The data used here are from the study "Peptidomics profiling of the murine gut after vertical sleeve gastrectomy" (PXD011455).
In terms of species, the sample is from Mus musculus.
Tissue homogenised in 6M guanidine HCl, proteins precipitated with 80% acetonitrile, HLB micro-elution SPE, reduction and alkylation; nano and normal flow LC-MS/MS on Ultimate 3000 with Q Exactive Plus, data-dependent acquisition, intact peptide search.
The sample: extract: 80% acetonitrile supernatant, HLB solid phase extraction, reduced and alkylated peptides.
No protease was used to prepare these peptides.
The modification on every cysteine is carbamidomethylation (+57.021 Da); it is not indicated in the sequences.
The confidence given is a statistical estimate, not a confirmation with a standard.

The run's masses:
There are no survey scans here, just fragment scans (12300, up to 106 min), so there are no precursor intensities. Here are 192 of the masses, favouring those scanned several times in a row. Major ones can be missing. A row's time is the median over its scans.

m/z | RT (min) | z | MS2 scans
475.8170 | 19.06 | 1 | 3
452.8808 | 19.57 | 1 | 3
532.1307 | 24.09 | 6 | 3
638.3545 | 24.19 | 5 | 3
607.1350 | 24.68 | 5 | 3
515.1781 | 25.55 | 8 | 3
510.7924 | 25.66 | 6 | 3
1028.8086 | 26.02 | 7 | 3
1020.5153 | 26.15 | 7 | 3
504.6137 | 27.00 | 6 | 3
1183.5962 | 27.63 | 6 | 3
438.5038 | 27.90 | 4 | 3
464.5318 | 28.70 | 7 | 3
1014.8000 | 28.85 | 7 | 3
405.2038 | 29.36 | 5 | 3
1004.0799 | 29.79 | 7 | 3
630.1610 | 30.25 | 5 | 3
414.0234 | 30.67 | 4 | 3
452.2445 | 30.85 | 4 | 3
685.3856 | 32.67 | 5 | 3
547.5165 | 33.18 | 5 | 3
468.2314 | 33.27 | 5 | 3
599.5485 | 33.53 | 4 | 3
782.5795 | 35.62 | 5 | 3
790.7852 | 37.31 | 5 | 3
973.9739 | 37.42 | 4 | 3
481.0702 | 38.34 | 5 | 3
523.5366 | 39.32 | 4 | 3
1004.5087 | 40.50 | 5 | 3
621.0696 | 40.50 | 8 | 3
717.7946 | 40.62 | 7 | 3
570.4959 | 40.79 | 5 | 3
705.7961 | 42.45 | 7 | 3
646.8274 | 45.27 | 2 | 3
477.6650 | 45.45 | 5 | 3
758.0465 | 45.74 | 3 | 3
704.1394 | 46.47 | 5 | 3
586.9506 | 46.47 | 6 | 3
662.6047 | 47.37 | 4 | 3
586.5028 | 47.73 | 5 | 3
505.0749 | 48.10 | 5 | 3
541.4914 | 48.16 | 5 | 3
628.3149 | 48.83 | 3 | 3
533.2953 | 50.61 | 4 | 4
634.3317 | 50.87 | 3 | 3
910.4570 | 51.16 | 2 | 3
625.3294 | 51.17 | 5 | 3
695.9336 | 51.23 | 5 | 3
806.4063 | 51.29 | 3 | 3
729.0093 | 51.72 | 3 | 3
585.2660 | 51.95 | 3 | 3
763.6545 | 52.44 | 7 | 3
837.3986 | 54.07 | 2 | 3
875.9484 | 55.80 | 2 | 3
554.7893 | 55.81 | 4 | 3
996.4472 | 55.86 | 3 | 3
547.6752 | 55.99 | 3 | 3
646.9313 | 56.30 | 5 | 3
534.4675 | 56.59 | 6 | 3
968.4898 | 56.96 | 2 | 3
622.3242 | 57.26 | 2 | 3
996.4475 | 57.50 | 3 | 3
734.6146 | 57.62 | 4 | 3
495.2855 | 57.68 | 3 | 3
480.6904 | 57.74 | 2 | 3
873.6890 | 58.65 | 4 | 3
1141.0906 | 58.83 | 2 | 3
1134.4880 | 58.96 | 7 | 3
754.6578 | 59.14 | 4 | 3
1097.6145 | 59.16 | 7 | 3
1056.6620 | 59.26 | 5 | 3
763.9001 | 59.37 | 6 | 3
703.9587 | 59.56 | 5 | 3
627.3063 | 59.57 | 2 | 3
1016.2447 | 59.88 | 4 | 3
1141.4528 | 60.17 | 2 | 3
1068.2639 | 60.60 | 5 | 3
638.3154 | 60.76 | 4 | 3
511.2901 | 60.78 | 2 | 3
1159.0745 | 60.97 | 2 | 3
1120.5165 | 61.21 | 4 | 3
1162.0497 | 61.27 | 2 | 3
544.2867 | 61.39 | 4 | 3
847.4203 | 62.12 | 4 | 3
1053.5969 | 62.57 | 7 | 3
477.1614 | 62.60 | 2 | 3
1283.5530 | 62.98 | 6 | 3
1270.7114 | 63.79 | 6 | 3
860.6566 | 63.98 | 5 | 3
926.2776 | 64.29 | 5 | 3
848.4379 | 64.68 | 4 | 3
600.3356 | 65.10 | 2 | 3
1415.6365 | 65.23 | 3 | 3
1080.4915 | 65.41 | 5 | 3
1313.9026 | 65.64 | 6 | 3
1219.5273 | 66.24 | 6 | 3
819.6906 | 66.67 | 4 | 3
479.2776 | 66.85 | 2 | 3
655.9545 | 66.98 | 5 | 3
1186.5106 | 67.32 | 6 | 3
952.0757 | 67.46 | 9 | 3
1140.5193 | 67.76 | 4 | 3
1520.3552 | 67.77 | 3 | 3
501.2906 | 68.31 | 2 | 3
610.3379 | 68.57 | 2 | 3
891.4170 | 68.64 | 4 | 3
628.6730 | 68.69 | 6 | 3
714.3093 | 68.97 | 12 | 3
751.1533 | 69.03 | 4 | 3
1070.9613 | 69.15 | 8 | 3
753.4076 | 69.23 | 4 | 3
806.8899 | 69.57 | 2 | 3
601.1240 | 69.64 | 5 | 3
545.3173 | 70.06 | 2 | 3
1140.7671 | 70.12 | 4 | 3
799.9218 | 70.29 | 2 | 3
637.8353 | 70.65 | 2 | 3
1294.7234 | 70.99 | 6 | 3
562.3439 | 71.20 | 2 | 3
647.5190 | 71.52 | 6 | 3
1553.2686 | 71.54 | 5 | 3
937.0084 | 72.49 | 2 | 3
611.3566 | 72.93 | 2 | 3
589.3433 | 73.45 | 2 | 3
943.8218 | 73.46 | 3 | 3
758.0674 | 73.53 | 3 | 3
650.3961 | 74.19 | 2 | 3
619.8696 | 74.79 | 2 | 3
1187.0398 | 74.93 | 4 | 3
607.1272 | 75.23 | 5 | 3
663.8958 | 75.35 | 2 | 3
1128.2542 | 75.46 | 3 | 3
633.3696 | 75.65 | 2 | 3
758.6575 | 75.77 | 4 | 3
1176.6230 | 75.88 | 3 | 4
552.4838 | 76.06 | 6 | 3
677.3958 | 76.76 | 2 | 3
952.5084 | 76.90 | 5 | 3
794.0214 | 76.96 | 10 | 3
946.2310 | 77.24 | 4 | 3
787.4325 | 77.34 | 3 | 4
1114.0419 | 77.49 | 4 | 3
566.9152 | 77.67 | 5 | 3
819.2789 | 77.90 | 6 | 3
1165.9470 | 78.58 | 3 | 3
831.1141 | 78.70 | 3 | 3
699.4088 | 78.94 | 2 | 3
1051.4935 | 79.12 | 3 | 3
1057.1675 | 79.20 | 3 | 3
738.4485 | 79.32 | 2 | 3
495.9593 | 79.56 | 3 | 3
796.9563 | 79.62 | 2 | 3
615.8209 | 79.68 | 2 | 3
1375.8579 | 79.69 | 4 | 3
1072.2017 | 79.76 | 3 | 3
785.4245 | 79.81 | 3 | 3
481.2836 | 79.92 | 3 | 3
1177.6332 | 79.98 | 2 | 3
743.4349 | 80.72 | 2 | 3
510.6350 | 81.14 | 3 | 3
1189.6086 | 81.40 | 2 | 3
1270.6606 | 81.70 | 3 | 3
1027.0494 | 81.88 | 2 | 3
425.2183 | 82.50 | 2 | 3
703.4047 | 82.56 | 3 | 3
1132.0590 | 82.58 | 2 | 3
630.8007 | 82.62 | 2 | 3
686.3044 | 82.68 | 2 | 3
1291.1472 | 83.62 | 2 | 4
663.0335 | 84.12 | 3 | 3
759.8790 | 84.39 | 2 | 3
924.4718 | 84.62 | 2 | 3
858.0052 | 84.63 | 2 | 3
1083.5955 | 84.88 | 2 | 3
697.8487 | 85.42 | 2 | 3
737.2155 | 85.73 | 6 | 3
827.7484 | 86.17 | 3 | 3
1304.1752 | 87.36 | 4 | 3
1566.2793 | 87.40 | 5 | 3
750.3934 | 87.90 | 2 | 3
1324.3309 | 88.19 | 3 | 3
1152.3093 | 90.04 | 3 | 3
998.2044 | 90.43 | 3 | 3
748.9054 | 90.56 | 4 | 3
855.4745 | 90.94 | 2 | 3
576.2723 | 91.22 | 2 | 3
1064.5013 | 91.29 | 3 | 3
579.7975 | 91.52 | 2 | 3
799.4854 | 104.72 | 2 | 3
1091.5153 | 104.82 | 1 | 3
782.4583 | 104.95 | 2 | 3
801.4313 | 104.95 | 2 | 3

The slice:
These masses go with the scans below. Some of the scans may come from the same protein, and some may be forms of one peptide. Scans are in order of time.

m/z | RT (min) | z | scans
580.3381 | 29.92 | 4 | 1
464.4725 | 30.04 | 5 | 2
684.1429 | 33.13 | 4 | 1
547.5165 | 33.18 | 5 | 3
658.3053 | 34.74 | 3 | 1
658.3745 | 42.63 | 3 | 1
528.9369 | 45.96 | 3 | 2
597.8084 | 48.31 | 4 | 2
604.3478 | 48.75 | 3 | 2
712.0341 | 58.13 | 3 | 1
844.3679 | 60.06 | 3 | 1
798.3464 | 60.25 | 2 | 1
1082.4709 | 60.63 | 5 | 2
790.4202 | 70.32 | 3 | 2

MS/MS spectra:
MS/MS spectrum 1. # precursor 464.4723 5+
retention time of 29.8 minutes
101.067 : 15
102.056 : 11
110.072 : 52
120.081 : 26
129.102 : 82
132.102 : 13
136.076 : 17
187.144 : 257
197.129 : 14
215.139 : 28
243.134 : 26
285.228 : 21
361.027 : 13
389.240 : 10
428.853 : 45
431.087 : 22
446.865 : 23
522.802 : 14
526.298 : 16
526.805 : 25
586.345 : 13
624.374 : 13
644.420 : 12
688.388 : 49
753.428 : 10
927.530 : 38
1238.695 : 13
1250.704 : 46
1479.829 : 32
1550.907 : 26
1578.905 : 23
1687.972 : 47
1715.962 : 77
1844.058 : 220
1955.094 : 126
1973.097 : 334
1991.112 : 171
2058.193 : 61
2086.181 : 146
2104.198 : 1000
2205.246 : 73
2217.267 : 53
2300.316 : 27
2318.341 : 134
Top candidate: TLPRKIEELKRSQNVHKEL (confidence 90%)
From: Carboxylic ester hydrolase (Ces2g, E9PV38)
Peaks accounted for:
132.102,y1
389.240,y3
526.298,y4
1238.695,y10
2104.198,y17
2217.267,y18
215.139,b2
2058.193,b17
243.134,y2-H2O
2086.181,y17-H2O
197.129,b2-H2O
187.144,a2
2318.341,precursor
753.428,internal-PRKIEE
102.056,imm(E)
110.072,imm(H)

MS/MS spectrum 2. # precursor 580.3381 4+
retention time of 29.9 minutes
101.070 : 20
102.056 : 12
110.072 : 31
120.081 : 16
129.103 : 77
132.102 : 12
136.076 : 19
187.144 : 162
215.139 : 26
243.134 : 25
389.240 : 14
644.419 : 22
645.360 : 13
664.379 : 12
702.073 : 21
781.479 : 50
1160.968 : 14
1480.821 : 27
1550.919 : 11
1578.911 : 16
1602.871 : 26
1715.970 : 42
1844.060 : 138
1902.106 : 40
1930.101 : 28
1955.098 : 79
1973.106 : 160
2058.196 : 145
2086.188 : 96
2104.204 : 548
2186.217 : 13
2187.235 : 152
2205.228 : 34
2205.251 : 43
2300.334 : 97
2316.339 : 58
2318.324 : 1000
The same neutral mass as scan 1, in a different charge state and at about the same time. Recurring here: scan 1's b2, b17, y1, y3 and y17.
Top candidate: TLPRKIEELKRSQNVHKEL (confidence 90%)
From: Carboxylic ester hydrolase (Ces2g, E9PV38)
Peaks accounted for:
132.102,y1
389.240,y3
1480.821,y12
2104.204,y17
702.073,y17+++
215.139,b2
1930.101,b16
2058.196,b17
2187.235,b18
243.134,y2-H2O
2086.188,y17-H2O
187.144,a2
1902.106,a16
2318.324,precursor
101.070,imm(Q)
102.056,imm(E)
110.072,imm(H)

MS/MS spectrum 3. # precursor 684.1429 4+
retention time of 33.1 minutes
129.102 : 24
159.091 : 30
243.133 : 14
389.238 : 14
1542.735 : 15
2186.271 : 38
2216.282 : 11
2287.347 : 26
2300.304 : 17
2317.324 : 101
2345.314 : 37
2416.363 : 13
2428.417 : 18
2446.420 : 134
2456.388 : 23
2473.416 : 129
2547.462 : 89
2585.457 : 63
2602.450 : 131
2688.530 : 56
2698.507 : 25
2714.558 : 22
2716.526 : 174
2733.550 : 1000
Compared with scan 2, the neutral mass is about 415.22 Da heavier. Recurring here: scan 2's y3. Shifted by that mass: that scan's b16 to 2345.314 (b19 here), b17 to 2473.416 (b20 here), b18 to 2602.450 (b21 here).
Top candidate: WTKTLPRKIEELKRSQNVHKEL (confidence 60%)
From: Carboxylic ester hydrolase (Ces2g, E9PV38), if the peptide is right
Peaks accounted for:
389.238,y3
2446.420,y20
2547.462,y21
2345.314,b19
2473.416,b20
2602.450,b21
243.133,y2-H2O
2300.304,y19-H2O
2428.417,y20-H2O
2456.388,b20-NH3
2317.324,a19
2733.550,precursor
159.091,imm(W)

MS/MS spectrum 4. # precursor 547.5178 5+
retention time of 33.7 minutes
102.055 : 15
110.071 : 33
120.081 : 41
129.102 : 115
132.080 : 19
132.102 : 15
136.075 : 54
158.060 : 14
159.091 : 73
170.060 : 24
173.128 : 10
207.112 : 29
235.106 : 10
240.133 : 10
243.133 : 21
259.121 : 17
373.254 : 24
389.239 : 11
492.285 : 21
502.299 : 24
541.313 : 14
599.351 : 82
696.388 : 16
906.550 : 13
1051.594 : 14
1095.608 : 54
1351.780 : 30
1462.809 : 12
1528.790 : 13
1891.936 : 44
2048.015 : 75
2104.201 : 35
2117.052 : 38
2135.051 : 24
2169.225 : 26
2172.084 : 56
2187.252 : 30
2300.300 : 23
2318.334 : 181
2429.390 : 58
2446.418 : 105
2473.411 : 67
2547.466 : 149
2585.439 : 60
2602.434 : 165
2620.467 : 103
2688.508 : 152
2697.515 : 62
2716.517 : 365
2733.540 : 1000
Relative to scan 1, the neutral mass is about 415.23 Da heavier. Recurring here: scan 1's y1, y3 and y17. Shifted by that mass: that scan's b17 to 2473.411 (b20 here).
Top candidate: WTKTLPRKIEELKRSQNVHKEL (confidence 90%)
From: Carboxylic ester hydrolase (Ces2g, E9PV38)
Peaks accounted for:
132.102,y1
389.239,y3
1351.780,y11
2104.201,y17
2318.334,y19
2446.418,y20
2547.466,y21
2473.411,b20
2602.434,b21
243.133,y2-H2O
1462.809,y12-H2O
2300.300,y19-H2O
2429.390,y20-NH3
2585.439,b21-NH3
2733.540,precursor
102.055,imm(E)
110.071,imm(H)
159.091,imm(W)

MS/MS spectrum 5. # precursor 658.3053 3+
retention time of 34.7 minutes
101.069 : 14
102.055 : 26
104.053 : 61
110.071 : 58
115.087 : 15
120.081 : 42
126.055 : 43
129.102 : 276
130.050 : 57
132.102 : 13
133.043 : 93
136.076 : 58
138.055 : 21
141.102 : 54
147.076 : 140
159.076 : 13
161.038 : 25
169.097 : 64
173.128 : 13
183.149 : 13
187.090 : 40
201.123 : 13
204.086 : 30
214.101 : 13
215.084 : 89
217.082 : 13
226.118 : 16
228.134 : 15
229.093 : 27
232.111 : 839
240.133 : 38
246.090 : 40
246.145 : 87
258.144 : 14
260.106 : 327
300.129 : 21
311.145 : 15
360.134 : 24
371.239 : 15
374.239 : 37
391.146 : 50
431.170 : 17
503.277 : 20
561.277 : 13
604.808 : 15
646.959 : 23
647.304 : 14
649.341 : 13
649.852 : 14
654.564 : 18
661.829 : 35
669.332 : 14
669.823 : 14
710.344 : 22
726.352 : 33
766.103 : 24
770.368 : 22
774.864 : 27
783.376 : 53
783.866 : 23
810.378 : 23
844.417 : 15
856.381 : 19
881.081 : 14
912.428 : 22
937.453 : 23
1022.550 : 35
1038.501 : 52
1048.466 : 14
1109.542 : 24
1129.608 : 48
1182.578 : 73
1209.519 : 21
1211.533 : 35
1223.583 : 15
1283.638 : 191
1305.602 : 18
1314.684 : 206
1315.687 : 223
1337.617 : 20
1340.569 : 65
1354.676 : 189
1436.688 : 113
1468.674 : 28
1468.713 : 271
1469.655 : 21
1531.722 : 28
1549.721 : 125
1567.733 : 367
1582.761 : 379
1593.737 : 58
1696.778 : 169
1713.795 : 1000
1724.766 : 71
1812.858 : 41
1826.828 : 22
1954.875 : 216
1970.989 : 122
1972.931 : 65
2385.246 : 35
Top candidate: CVMNNATCTRVYEKVQ (confidence 99%)
From: Fatty acid-binding protein 5 (Fabp5, Q05816)
Peaks accounted for:
147.076,y1
246.145,y2
374.239,y3
503.277,y4
1283.638,y10
1354.676,y11
1468.713,y12
1582.761,y13
1713.795,y14
1812.858,y15
260.106,b2
391.146,b3
1826.828,b15
130.050,y1-NH3
228.134,y2-H2O
669.332,y11-NH3++
726.352,y12-NH3++
783.376,y13-NH3++
1696.778,y14-NH3
133.043,a1
232.111,a2
229.093,internal-NN
240.133,internal-EK-H2O
246.090,internal-MN
258.144,internal-EK
300.129,internal-NNA
360.134,internal-MNN
431.170,internal-MNNA
102.055,imm(E)
104.053,imm(M)
136.076,imm(Y)

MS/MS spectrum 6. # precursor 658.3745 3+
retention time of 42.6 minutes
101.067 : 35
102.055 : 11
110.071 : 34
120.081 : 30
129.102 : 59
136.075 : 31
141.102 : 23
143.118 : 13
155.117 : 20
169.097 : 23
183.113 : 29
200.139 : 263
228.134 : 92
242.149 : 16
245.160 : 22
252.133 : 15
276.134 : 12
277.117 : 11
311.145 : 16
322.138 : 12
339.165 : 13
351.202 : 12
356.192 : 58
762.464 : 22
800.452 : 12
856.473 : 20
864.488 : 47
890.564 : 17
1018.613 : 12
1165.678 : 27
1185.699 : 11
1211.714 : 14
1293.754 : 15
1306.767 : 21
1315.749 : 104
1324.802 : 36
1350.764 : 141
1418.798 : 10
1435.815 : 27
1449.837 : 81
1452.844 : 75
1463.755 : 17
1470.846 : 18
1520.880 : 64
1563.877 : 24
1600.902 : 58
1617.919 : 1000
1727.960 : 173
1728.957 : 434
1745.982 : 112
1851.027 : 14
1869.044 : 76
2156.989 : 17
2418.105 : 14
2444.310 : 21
Top candidate: NIQPAVGQFQKARKLQF (confidence 99%)
From: Carboxylic ester hydrolase (Ces2g, E9PV38)
Peaks accounted for:
762.464,y6
890.564,y7
1018.613,y8
1165.678,y9
1293.754,y10
1350.764,y11
1449.837,y12
1520.880,y13
1617.919,y14
1745.982,y15
228.134,b2
356.192,b3
276.134,y2-H2O
277.117,y2-NH3
1600.902,y14-NH3
1728.957,y15-NH3
339.165,b3-NH3
200.139,a2
141.102,internal-PA-CO
169.097,internal-PA
242.149,internal-IQ
120.081,imm(F)

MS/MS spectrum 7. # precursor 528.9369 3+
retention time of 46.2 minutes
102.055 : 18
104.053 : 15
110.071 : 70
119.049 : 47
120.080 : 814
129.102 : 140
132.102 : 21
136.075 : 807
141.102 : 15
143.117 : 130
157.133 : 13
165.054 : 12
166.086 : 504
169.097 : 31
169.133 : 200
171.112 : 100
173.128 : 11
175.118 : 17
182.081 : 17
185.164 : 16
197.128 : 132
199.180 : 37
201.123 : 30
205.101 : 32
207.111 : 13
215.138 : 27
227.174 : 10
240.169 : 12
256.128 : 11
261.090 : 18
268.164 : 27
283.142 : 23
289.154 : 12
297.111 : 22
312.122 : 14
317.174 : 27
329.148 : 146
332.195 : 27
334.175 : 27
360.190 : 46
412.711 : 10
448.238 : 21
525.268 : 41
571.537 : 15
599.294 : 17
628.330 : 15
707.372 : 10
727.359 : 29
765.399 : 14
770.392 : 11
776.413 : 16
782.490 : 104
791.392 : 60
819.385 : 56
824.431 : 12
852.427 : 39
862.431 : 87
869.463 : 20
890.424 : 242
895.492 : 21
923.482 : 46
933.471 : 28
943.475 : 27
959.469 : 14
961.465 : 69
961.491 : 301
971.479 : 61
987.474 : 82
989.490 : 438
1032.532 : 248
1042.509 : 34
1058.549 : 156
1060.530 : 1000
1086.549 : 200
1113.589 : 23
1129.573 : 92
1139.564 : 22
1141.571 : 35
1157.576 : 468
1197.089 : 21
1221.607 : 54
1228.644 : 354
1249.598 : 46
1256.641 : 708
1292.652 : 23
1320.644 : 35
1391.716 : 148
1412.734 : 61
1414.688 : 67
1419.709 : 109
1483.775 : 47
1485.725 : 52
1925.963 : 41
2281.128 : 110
Top candidate: VAYFQRSHAPVYF (confidence 99%)
From: Carboxylic ester hydrolase (Ces2g, E9PV38)
Peaks accounted for:
166.086,y1
329.148,y2
525.268,y4
1414.688,y11
1485.725,y12
171.112,b2
334.175,b3
765.399,b6
852.427,b7
989.490,b8
1060.530,b9
1157.576,b10
1256.641,b11
1419.709,b12
959.469,y8-NH3
1086.549,y9-H2O
971.479,b8-H2O
1042.509,b9-H2O
1139.564,b10-H2O
143.117,a2
961.491,a8
1032.532,a9
1391.716,a12
141.102,internal-AP-CO
169.097,internal-AP
169.133,internal-PV-CO
197.128,internal-PV
268.164,internal-APV
360.190,internal-PVY
110.071,imm(H)
120.080,imm(F)
136.075,imm(Y)

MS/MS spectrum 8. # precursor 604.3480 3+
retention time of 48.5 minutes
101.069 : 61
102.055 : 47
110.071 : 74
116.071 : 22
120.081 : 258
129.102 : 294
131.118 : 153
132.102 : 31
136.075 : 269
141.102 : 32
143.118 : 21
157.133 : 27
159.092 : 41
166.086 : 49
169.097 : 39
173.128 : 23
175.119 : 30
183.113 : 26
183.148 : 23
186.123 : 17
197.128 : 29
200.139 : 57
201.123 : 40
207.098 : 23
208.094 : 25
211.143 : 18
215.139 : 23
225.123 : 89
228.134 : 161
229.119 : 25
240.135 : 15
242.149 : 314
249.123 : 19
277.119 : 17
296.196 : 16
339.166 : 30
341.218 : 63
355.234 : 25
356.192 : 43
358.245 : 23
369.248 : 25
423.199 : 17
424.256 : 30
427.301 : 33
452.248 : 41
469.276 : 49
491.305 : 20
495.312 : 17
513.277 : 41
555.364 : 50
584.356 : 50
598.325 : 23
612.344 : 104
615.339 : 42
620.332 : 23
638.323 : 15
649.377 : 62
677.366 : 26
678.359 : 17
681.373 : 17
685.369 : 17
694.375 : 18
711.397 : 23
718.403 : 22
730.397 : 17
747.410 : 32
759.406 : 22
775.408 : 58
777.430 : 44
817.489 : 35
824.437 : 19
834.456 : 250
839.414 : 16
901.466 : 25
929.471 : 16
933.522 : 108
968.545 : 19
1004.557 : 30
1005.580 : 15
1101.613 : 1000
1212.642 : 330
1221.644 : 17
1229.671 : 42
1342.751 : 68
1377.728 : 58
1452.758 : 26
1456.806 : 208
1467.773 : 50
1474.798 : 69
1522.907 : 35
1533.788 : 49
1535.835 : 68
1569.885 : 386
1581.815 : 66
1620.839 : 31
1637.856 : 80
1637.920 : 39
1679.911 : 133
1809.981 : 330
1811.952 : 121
Top candidate: LQLNIQPAVGQFQKAR (confidence 99%)
From: Carboxylic ester hydrolase (Ces2g, E9PV38)
Peaks accounted for:
175.119,y1
649.377,y5
777.430,y6
834.456,y7
933.522,y8
1004.557,y9
1101.613,y10
1229.671,y11
615.339,y11++
1342.751,y12
1456.806,y13
1569.885,y14
242.149,b2
355.234,b3
469.276,b4
1212.642,y11-NH3
225.123,b2-NH3
452.248,b4-NH3
141.102,internal-PA-CO
169.097,internal-PA
200.139,internal-KA
228.134,internal-LN
341.218,internal-LNI
356.192,internal-QLN
101.069,imm(Q)
120.081,imm(F)

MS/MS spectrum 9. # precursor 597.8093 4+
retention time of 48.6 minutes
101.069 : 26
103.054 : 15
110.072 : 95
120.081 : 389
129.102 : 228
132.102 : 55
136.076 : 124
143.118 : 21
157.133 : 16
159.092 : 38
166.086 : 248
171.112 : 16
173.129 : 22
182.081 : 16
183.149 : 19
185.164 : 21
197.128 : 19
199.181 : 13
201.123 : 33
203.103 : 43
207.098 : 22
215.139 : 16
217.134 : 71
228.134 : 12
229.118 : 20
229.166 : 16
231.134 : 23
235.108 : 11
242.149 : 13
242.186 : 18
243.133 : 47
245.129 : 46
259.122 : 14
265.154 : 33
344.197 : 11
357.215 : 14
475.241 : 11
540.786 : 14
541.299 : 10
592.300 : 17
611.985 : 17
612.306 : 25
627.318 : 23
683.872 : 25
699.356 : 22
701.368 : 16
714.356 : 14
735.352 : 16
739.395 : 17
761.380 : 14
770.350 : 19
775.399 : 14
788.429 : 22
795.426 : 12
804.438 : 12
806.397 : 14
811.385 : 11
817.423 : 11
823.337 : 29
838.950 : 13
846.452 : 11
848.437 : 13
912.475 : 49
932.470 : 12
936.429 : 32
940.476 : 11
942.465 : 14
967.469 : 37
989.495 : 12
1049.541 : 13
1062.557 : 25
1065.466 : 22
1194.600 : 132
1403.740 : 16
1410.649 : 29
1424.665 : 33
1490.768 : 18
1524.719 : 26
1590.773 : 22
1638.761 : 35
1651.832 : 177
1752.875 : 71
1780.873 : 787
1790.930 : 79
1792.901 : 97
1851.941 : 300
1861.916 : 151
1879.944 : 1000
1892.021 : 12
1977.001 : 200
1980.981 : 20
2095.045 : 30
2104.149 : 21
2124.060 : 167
Top candidate: LKDVRPPHVNADHGDEVPFVF (confidence 90%)
From: Carboxylic ester hydrolase (Ces2g, E9PV38)
Peaks accounted for:
166.086,y1
265.154,y2
242.186,b2
357.215,b3
1651.832,b15
1780.873,b16
1879.944,b17
940.476,b17++
627.318,b17+++
1977.001,b18
2124.060,b19
1861.916,b17-H2O
1752.875,a16
1851.941,a17
197.128,internal-VP
201.123,internal-EV-CO
217.134,internal-PF-CO
229.118,internal-EV
245.129,internal-PF
344.197,internal-VPF
110.072,imm(H)
120.081,imm(F)

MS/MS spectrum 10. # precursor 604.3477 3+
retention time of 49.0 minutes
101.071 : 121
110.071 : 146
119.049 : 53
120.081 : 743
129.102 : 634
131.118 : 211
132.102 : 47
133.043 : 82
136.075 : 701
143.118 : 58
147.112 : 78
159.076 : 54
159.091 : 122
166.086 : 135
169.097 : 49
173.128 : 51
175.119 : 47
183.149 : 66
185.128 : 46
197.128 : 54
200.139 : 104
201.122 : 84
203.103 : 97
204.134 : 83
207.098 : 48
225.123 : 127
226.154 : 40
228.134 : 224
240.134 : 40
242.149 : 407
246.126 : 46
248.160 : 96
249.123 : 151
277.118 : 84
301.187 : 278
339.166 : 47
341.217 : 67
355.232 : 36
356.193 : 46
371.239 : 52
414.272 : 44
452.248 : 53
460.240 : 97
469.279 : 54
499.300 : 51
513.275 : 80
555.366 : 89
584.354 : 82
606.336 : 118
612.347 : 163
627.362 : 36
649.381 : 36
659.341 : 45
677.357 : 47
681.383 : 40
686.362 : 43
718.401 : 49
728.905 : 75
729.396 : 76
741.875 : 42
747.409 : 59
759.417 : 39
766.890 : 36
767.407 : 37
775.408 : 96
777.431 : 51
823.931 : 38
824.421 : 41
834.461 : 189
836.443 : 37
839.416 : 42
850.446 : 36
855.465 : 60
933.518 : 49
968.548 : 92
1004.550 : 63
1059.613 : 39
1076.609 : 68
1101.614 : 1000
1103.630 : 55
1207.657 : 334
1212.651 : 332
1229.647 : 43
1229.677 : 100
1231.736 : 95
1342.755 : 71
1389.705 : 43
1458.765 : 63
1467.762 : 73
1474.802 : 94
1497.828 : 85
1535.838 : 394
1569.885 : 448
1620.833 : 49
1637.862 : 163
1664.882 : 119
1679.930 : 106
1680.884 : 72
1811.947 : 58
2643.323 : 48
The same precursor as scan 8. The peaks in common include scan 8's y6, y7, y8, y9, y10, y11, y12 and y14.
Top candidate: LQLNIQPAVGQFQKAR (confidence 99%)
From: Carboxylic ester hydrolase (Ces2g, E9PV38)
Peaks accounted for:
175.119,y1
649.381,y5
777.431,y6
834.461,y7
933.518,y8
1004.550,y9
1101.614,y10
1229.677,y11
1342.755,y12
728.905,y13++
1569.885,y14
242.149,b2
355.232,b3
469.279,b4
1212.651,y11-NH3
225.123,b2-NH3
452.248,b4-NH3
228.134,internal-AVG
341.217,internal-LNI
356.193,internal-QLN
101.071,imm(Q)
120.081,imm(F)

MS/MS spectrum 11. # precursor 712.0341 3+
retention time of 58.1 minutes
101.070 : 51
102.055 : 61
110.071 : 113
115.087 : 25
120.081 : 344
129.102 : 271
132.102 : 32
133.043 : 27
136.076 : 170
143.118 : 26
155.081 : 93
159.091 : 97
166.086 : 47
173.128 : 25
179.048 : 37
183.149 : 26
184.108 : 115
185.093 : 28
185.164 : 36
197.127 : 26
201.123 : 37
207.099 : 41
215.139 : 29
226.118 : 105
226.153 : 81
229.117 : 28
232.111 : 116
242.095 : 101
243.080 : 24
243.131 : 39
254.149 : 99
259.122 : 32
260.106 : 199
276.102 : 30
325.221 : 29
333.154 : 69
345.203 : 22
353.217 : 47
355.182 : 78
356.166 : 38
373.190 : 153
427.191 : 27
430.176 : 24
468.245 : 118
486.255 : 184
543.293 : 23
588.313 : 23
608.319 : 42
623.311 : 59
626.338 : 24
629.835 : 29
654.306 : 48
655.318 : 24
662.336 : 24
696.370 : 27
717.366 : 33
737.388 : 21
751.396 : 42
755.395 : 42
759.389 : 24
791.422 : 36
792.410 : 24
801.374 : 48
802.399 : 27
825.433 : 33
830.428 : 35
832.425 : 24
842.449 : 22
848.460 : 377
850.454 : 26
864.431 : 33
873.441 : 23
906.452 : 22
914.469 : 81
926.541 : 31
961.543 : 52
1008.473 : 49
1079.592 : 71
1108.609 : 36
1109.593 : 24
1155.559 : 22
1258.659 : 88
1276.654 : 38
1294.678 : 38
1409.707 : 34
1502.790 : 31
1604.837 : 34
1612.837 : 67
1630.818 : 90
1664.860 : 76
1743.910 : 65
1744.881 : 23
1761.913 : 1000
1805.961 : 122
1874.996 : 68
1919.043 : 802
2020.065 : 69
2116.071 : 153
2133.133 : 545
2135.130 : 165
Top candidate: QMIPGVVDGEFLPKHPQEL (confidence 90%)
From: Carboxylic ester hydrolase (Ces2g, E9PV38)
Peaks accounted for:
132.102,y1
486.255,y4
623.311,y5
848.460,y7
961.543,y8
1108.609,y9
1294.678,y11
1409.707,y12
1664.860,y15
1761.913,y16
1874.996,y17
260.106,b2
373.190,b3
626.338,b6
243.131,y2-H2O
468.245,y4-H2O
1276.654,y11-H2O
1743.910,y16-H2O
1744.881,y16-NH3
242.095,b2-H2O
243.080,b2-NH3
355.182,b3-H2O
356.166,b3-NH3
608.319,b6-H2O
1008.473,b10-H2O
101.070,a1
232.111,a2
155.081,internal-PG
226.118,internal-PQ
226.153,internal-PK
254.149,internal-PGV
353.217,internal-PGVV
717.366,internal-PKHPQE
102.055,imm(E)
110.071,imm(H)
120.081,imm(F)

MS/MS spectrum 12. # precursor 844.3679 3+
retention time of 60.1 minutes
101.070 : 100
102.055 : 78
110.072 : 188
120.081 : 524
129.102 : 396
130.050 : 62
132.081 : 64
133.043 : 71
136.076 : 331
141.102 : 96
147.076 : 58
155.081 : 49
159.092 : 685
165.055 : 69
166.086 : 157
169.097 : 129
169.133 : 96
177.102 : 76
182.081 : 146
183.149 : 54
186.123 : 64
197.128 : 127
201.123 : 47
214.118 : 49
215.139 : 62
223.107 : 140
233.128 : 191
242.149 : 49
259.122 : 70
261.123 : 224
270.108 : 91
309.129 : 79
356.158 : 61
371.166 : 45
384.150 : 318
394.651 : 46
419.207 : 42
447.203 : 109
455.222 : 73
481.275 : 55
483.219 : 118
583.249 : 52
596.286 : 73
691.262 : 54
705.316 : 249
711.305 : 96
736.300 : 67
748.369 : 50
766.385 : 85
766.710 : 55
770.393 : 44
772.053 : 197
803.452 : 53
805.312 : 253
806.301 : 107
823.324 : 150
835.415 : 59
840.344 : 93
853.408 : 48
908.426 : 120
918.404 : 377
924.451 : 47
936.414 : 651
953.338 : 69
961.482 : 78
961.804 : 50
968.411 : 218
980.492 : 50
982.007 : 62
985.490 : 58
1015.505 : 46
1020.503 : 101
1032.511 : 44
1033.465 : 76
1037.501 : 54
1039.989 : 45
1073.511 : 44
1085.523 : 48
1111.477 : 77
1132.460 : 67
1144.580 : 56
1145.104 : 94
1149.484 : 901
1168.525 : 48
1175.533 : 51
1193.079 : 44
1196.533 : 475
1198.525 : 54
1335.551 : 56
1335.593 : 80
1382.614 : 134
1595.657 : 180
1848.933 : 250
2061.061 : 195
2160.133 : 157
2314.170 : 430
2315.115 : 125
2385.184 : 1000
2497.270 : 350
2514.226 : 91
Top candidate: HGNPNSESLPYWPVFDHDEQY (confidence 99%)
From: Carboxylic ester hydrolase (Ces2g, E9PV38)
Peaks accounted for:
182.081,y1
691.262,y5
806.301,y6
1149.484,y9
1335.551,y10
1595.657,y12
309.129,b3
736.300,b7
823.324,b8
936.414,b9
1033.465,b10
1196.533,b11
1382.614,b12
1111.477,b19++
394.651,y6-H2O++
1132.460,y9-NH3
805.312,b8-H2O
918.404,b9-H2O
447.203,internal-PYW
711.305,internal-PVFDHD
101.070,imm(Q)
102.055,imm(E)
110.072,imm(H)
120.081,imm(F)
136.076,imm(Y)
159.092,imm(W)

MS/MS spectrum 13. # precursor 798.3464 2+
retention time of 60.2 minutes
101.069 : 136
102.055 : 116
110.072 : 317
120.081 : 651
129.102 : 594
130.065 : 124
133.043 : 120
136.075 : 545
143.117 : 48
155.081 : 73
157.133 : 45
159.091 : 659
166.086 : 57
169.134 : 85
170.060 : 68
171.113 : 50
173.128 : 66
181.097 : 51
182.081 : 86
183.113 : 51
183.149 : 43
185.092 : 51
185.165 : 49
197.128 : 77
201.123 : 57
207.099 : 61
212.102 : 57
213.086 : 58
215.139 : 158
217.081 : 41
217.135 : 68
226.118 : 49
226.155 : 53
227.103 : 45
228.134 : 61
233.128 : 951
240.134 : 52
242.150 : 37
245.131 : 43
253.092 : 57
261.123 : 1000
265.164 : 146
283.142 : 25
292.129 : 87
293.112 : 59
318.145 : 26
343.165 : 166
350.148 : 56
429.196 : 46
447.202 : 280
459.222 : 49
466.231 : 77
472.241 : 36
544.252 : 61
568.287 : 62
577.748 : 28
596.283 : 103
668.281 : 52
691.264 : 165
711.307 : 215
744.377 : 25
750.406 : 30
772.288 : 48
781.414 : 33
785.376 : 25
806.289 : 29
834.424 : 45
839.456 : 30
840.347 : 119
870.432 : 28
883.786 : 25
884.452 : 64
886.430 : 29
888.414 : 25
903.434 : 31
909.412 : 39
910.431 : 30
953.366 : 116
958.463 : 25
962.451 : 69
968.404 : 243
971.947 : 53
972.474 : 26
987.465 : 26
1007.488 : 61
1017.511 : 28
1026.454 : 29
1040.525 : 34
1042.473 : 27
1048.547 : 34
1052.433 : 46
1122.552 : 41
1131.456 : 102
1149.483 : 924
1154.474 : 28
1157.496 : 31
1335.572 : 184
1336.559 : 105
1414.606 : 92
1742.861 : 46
Against scan 12, the neutral mass is about 935.40 Da lighter. Shared peaks include scan 12's y1, y5, y6, y9 and y10. Shifted by that mass: that scan's b11 to 261.123 (b2 here), b12 to 447.202 (b3 here).
Top candidate: PYWPVFDHDEQY (confidence 99%)
From: Carboxylic ester hydrolase (Ces2g, E9PV38)
Peaks accounted for:
182.081,y1
691.264,y5
806.289,y6
953.366,y7
1052.433,y8
1149.483,y9
1335.572,y10
668.281,y10++
261.123,b2
447.202,b3
544.252,b4
1042.473,b8
1157.496,b9
1414.606,b11
292.129,y2-H2O
293.112,y2-NH3
1131.456,y9-H2O
429.196,b3-H2O
233.128,a2
169.134,internal-PV-CO
197.128,internal-PV
253.092,internal-DH
350.148,internal-YW
459.222,internal-PVFD
596.283,internal-PVFDH
711.307,internal-PVFDHD
101.069,imm(Q)
102.055,imm(E)
110.072,imm(H)
120.081,imm(F)
136.075,imm(Y)
159.091,imm(W)

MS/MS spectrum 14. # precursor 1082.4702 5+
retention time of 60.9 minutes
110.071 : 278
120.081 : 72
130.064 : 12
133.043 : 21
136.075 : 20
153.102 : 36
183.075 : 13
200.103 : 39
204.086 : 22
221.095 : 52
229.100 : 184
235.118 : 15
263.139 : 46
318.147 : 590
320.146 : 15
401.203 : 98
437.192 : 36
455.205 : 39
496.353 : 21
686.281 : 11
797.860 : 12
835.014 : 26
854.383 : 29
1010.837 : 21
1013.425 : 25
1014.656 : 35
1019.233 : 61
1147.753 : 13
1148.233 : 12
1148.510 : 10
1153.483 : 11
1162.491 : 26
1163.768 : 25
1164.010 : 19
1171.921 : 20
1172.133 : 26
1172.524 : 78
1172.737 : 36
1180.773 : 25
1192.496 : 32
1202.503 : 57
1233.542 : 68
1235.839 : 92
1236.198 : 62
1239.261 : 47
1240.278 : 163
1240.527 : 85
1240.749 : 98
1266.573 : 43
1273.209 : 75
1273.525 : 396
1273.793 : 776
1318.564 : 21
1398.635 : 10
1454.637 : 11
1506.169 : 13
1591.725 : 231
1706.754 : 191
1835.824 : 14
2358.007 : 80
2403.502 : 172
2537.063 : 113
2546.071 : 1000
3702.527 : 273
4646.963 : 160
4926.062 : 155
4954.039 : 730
Top candidate: unknown

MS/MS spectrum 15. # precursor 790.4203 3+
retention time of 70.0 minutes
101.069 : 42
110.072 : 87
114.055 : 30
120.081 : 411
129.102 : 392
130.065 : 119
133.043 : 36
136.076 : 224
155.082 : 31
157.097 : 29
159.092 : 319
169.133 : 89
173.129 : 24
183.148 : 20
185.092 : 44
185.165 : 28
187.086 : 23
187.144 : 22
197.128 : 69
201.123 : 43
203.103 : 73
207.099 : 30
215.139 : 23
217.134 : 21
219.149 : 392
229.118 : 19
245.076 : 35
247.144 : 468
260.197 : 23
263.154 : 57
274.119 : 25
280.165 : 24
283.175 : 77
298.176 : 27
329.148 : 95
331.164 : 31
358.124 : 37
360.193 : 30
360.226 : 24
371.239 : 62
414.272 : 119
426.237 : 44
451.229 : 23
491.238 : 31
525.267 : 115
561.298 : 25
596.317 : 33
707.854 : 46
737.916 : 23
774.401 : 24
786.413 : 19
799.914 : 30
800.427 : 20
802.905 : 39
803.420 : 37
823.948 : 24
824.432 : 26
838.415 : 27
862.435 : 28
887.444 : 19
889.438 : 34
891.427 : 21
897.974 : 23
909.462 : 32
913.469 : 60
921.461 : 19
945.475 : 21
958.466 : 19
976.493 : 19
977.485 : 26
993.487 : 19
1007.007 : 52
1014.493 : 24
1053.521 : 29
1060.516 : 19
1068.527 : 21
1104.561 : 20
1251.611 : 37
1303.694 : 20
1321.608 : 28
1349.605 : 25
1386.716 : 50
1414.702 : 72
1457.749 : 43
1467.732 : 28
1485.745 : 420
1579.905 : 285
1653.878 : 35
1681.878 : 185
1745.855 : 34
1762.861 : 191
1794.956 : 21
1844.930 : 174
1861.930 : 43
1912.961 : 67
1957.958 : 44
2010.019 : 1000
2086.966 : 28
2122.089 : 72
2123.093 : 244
Against scan 7, the neutral mass is about 784.45 Da heavier. Shared peaks include scan 7's y2, y4, y11 and y12.
Top candidate: FVIPSLQVAYFQRSHAPVYF (confidence 99%)
From: Carboxylic ester hydrolase (Ces2g, E9PV38)
Peaks accounted for:
329.148,y2
525.267,y4
596.317,y5
976.493,y8
1104.561,y9
1251.611,y10
1414.702,y11
707.854,y11++
1485.745,y12
913.469,y15++
1912.961,y16
2010.019,y17
2123.093,y18
247.144,b2
360.226,b3
1467.732,y12-H2O
219.149,a2
157.097,internal-PS-CO
169.133,internal-PV-CO
173.129,internal-SL-CO
185.092,internal-PS
197.128,internal-PV
201.123,internal-SL
280.165,internal-IPS-H2O
298.176,internal-IPS
360.193,internal-PVY
426.237,internal-PSLQ
101.069,imm(Q)
110.072,imm(H)
120.081,imm(F)
136.076,imm(Y)

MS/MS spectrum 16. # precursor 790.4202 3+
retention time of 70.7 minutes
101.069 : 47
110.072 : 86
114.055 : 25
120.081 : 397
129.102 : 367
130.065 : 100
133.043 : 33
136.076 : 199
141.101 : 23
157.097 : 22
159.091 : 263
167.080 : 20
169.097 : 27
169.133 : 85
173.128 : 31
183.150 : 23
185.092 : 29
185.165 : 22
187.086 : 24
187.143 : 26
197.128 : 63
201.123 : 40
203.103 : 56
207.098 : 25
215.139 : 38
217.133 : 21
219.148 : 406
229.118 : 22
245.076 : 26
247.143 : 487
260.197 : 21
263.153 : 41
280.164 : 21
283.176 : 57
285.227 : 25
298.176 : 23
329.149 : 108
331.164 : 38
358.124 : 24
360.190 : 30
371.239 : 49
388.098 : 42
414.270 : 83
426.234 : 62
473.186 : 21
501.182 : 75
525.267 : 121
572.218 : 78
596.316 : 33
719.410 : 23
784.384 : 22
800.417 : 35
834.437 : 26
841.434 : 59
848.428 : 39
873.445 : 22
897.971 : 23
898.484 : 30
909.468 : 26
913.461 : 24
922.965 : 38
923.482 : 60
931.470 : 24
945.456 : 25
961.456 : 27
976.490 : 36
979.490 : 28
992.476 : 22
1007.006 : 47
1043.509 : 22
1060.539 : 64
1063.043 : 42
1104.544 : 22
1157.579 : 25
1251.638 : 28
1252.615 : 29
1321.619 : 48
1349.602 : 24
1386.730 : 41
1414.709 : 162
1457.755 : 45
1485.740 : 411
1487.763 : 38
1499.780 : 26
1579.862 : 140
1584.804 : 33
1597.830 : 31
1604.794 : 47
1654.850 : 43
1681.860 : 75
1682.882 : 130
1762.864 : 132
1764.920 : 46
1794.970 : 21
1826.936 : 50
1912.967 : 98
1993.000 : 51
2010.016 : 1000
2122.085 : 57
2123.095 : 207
Same precursor as scan 15. Recurring here: scan 15's y9, y10, y11, y12, y15++, y16, y17 and y18.
Top candidate: FVIPSLQVAYFQRSHAPVYF (confidence 99%)
From: Carboxylic ester hydrolase (Ces2g, E9PV38)
Peaks accounted for:
329.149,y2
525.267,y4
596.316,y5
976.490,y8
1104.544,y9
1251.638,y10
1414.709,y11
1485.740,y12
1584.804,y13
913.461,y15++
1912.967,y16
2010.016,y17
2123.095,y18
247.143,b2
784.384,y13-NH3++
848.428,y14-NH3++
1993.000,y17-NH3
1826.936,b16-H2O
219.148,a2
141.101,internal-AP-CO
157.097,internal-PS-CO
167.080,internal-PS-H2O
169.097,internal-AP
169.133,internal-PV-CO
173.128,internal-SL-CO
185.092,internal-PS
197.128,internal-PV
201.123,internal-SL
280.164,internal-IPS-H2O
298.176,internal-IPS
360.190,internal-PVY
426.234,internal-PSLQ
101.069,imm(Q)
110.072,imm(H)
120.081,imm(F)
136.076,imm(Y)

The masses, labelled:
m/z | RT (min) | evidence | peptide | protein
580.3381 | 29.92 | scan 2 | TLPRKIEELKRSQNVHKEL | Ces2g
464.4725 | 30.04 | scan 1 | TLPRKIEELKRSQNVHKEL | Ces2g
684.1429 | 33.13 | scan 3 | WTKTLPRKIEELKRSQNVHKEL (uncertain) | Ces2g, if the peptide is right
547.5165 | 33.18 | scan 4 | WTKTLPRKIEELKRSQNVHKEL | Ces2g
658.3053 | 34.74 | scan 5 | CVMNNATCTRVYEKVQ | Fabp5
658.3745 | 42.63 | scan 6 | NIQPAVGQFQKARKLQF | Ces2g
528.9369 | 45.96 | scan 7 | VAYFQRSHAPVYF | Ces2g
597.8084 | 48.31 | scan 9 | LKDVRPPHVNADHGDEVPFVF | Ces2g
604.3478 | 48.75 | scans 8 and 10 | LQLNIQPAVGQFQKAR | Ces2g
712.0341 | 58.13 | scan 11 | QMIPGVVDGEFLPKHPQEL | Ces2g
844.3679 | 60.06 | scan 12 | HGNPNSESLPYWPVFDHDEQY | Ces2g
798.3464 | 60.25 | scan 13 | PYWPVFDHDEQY | Ces2g
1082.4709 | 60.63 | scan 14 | not assigned | -
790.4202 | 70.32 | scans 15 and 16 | FVIPSLQVAYFQRSHAPVYF | Ces2g

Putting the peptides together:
- Scans 1, 2, 4, 6, 7, 8, 9, 10, 11, 12, 13, 15 and 16: 10 peptides of Carboxylic ester hydrolase (Ces2g, E9PV38). These scans cover residues 309-327, 417-436, 446-466 and 498-560 of its 560 residues. Scan 3 may belong here too.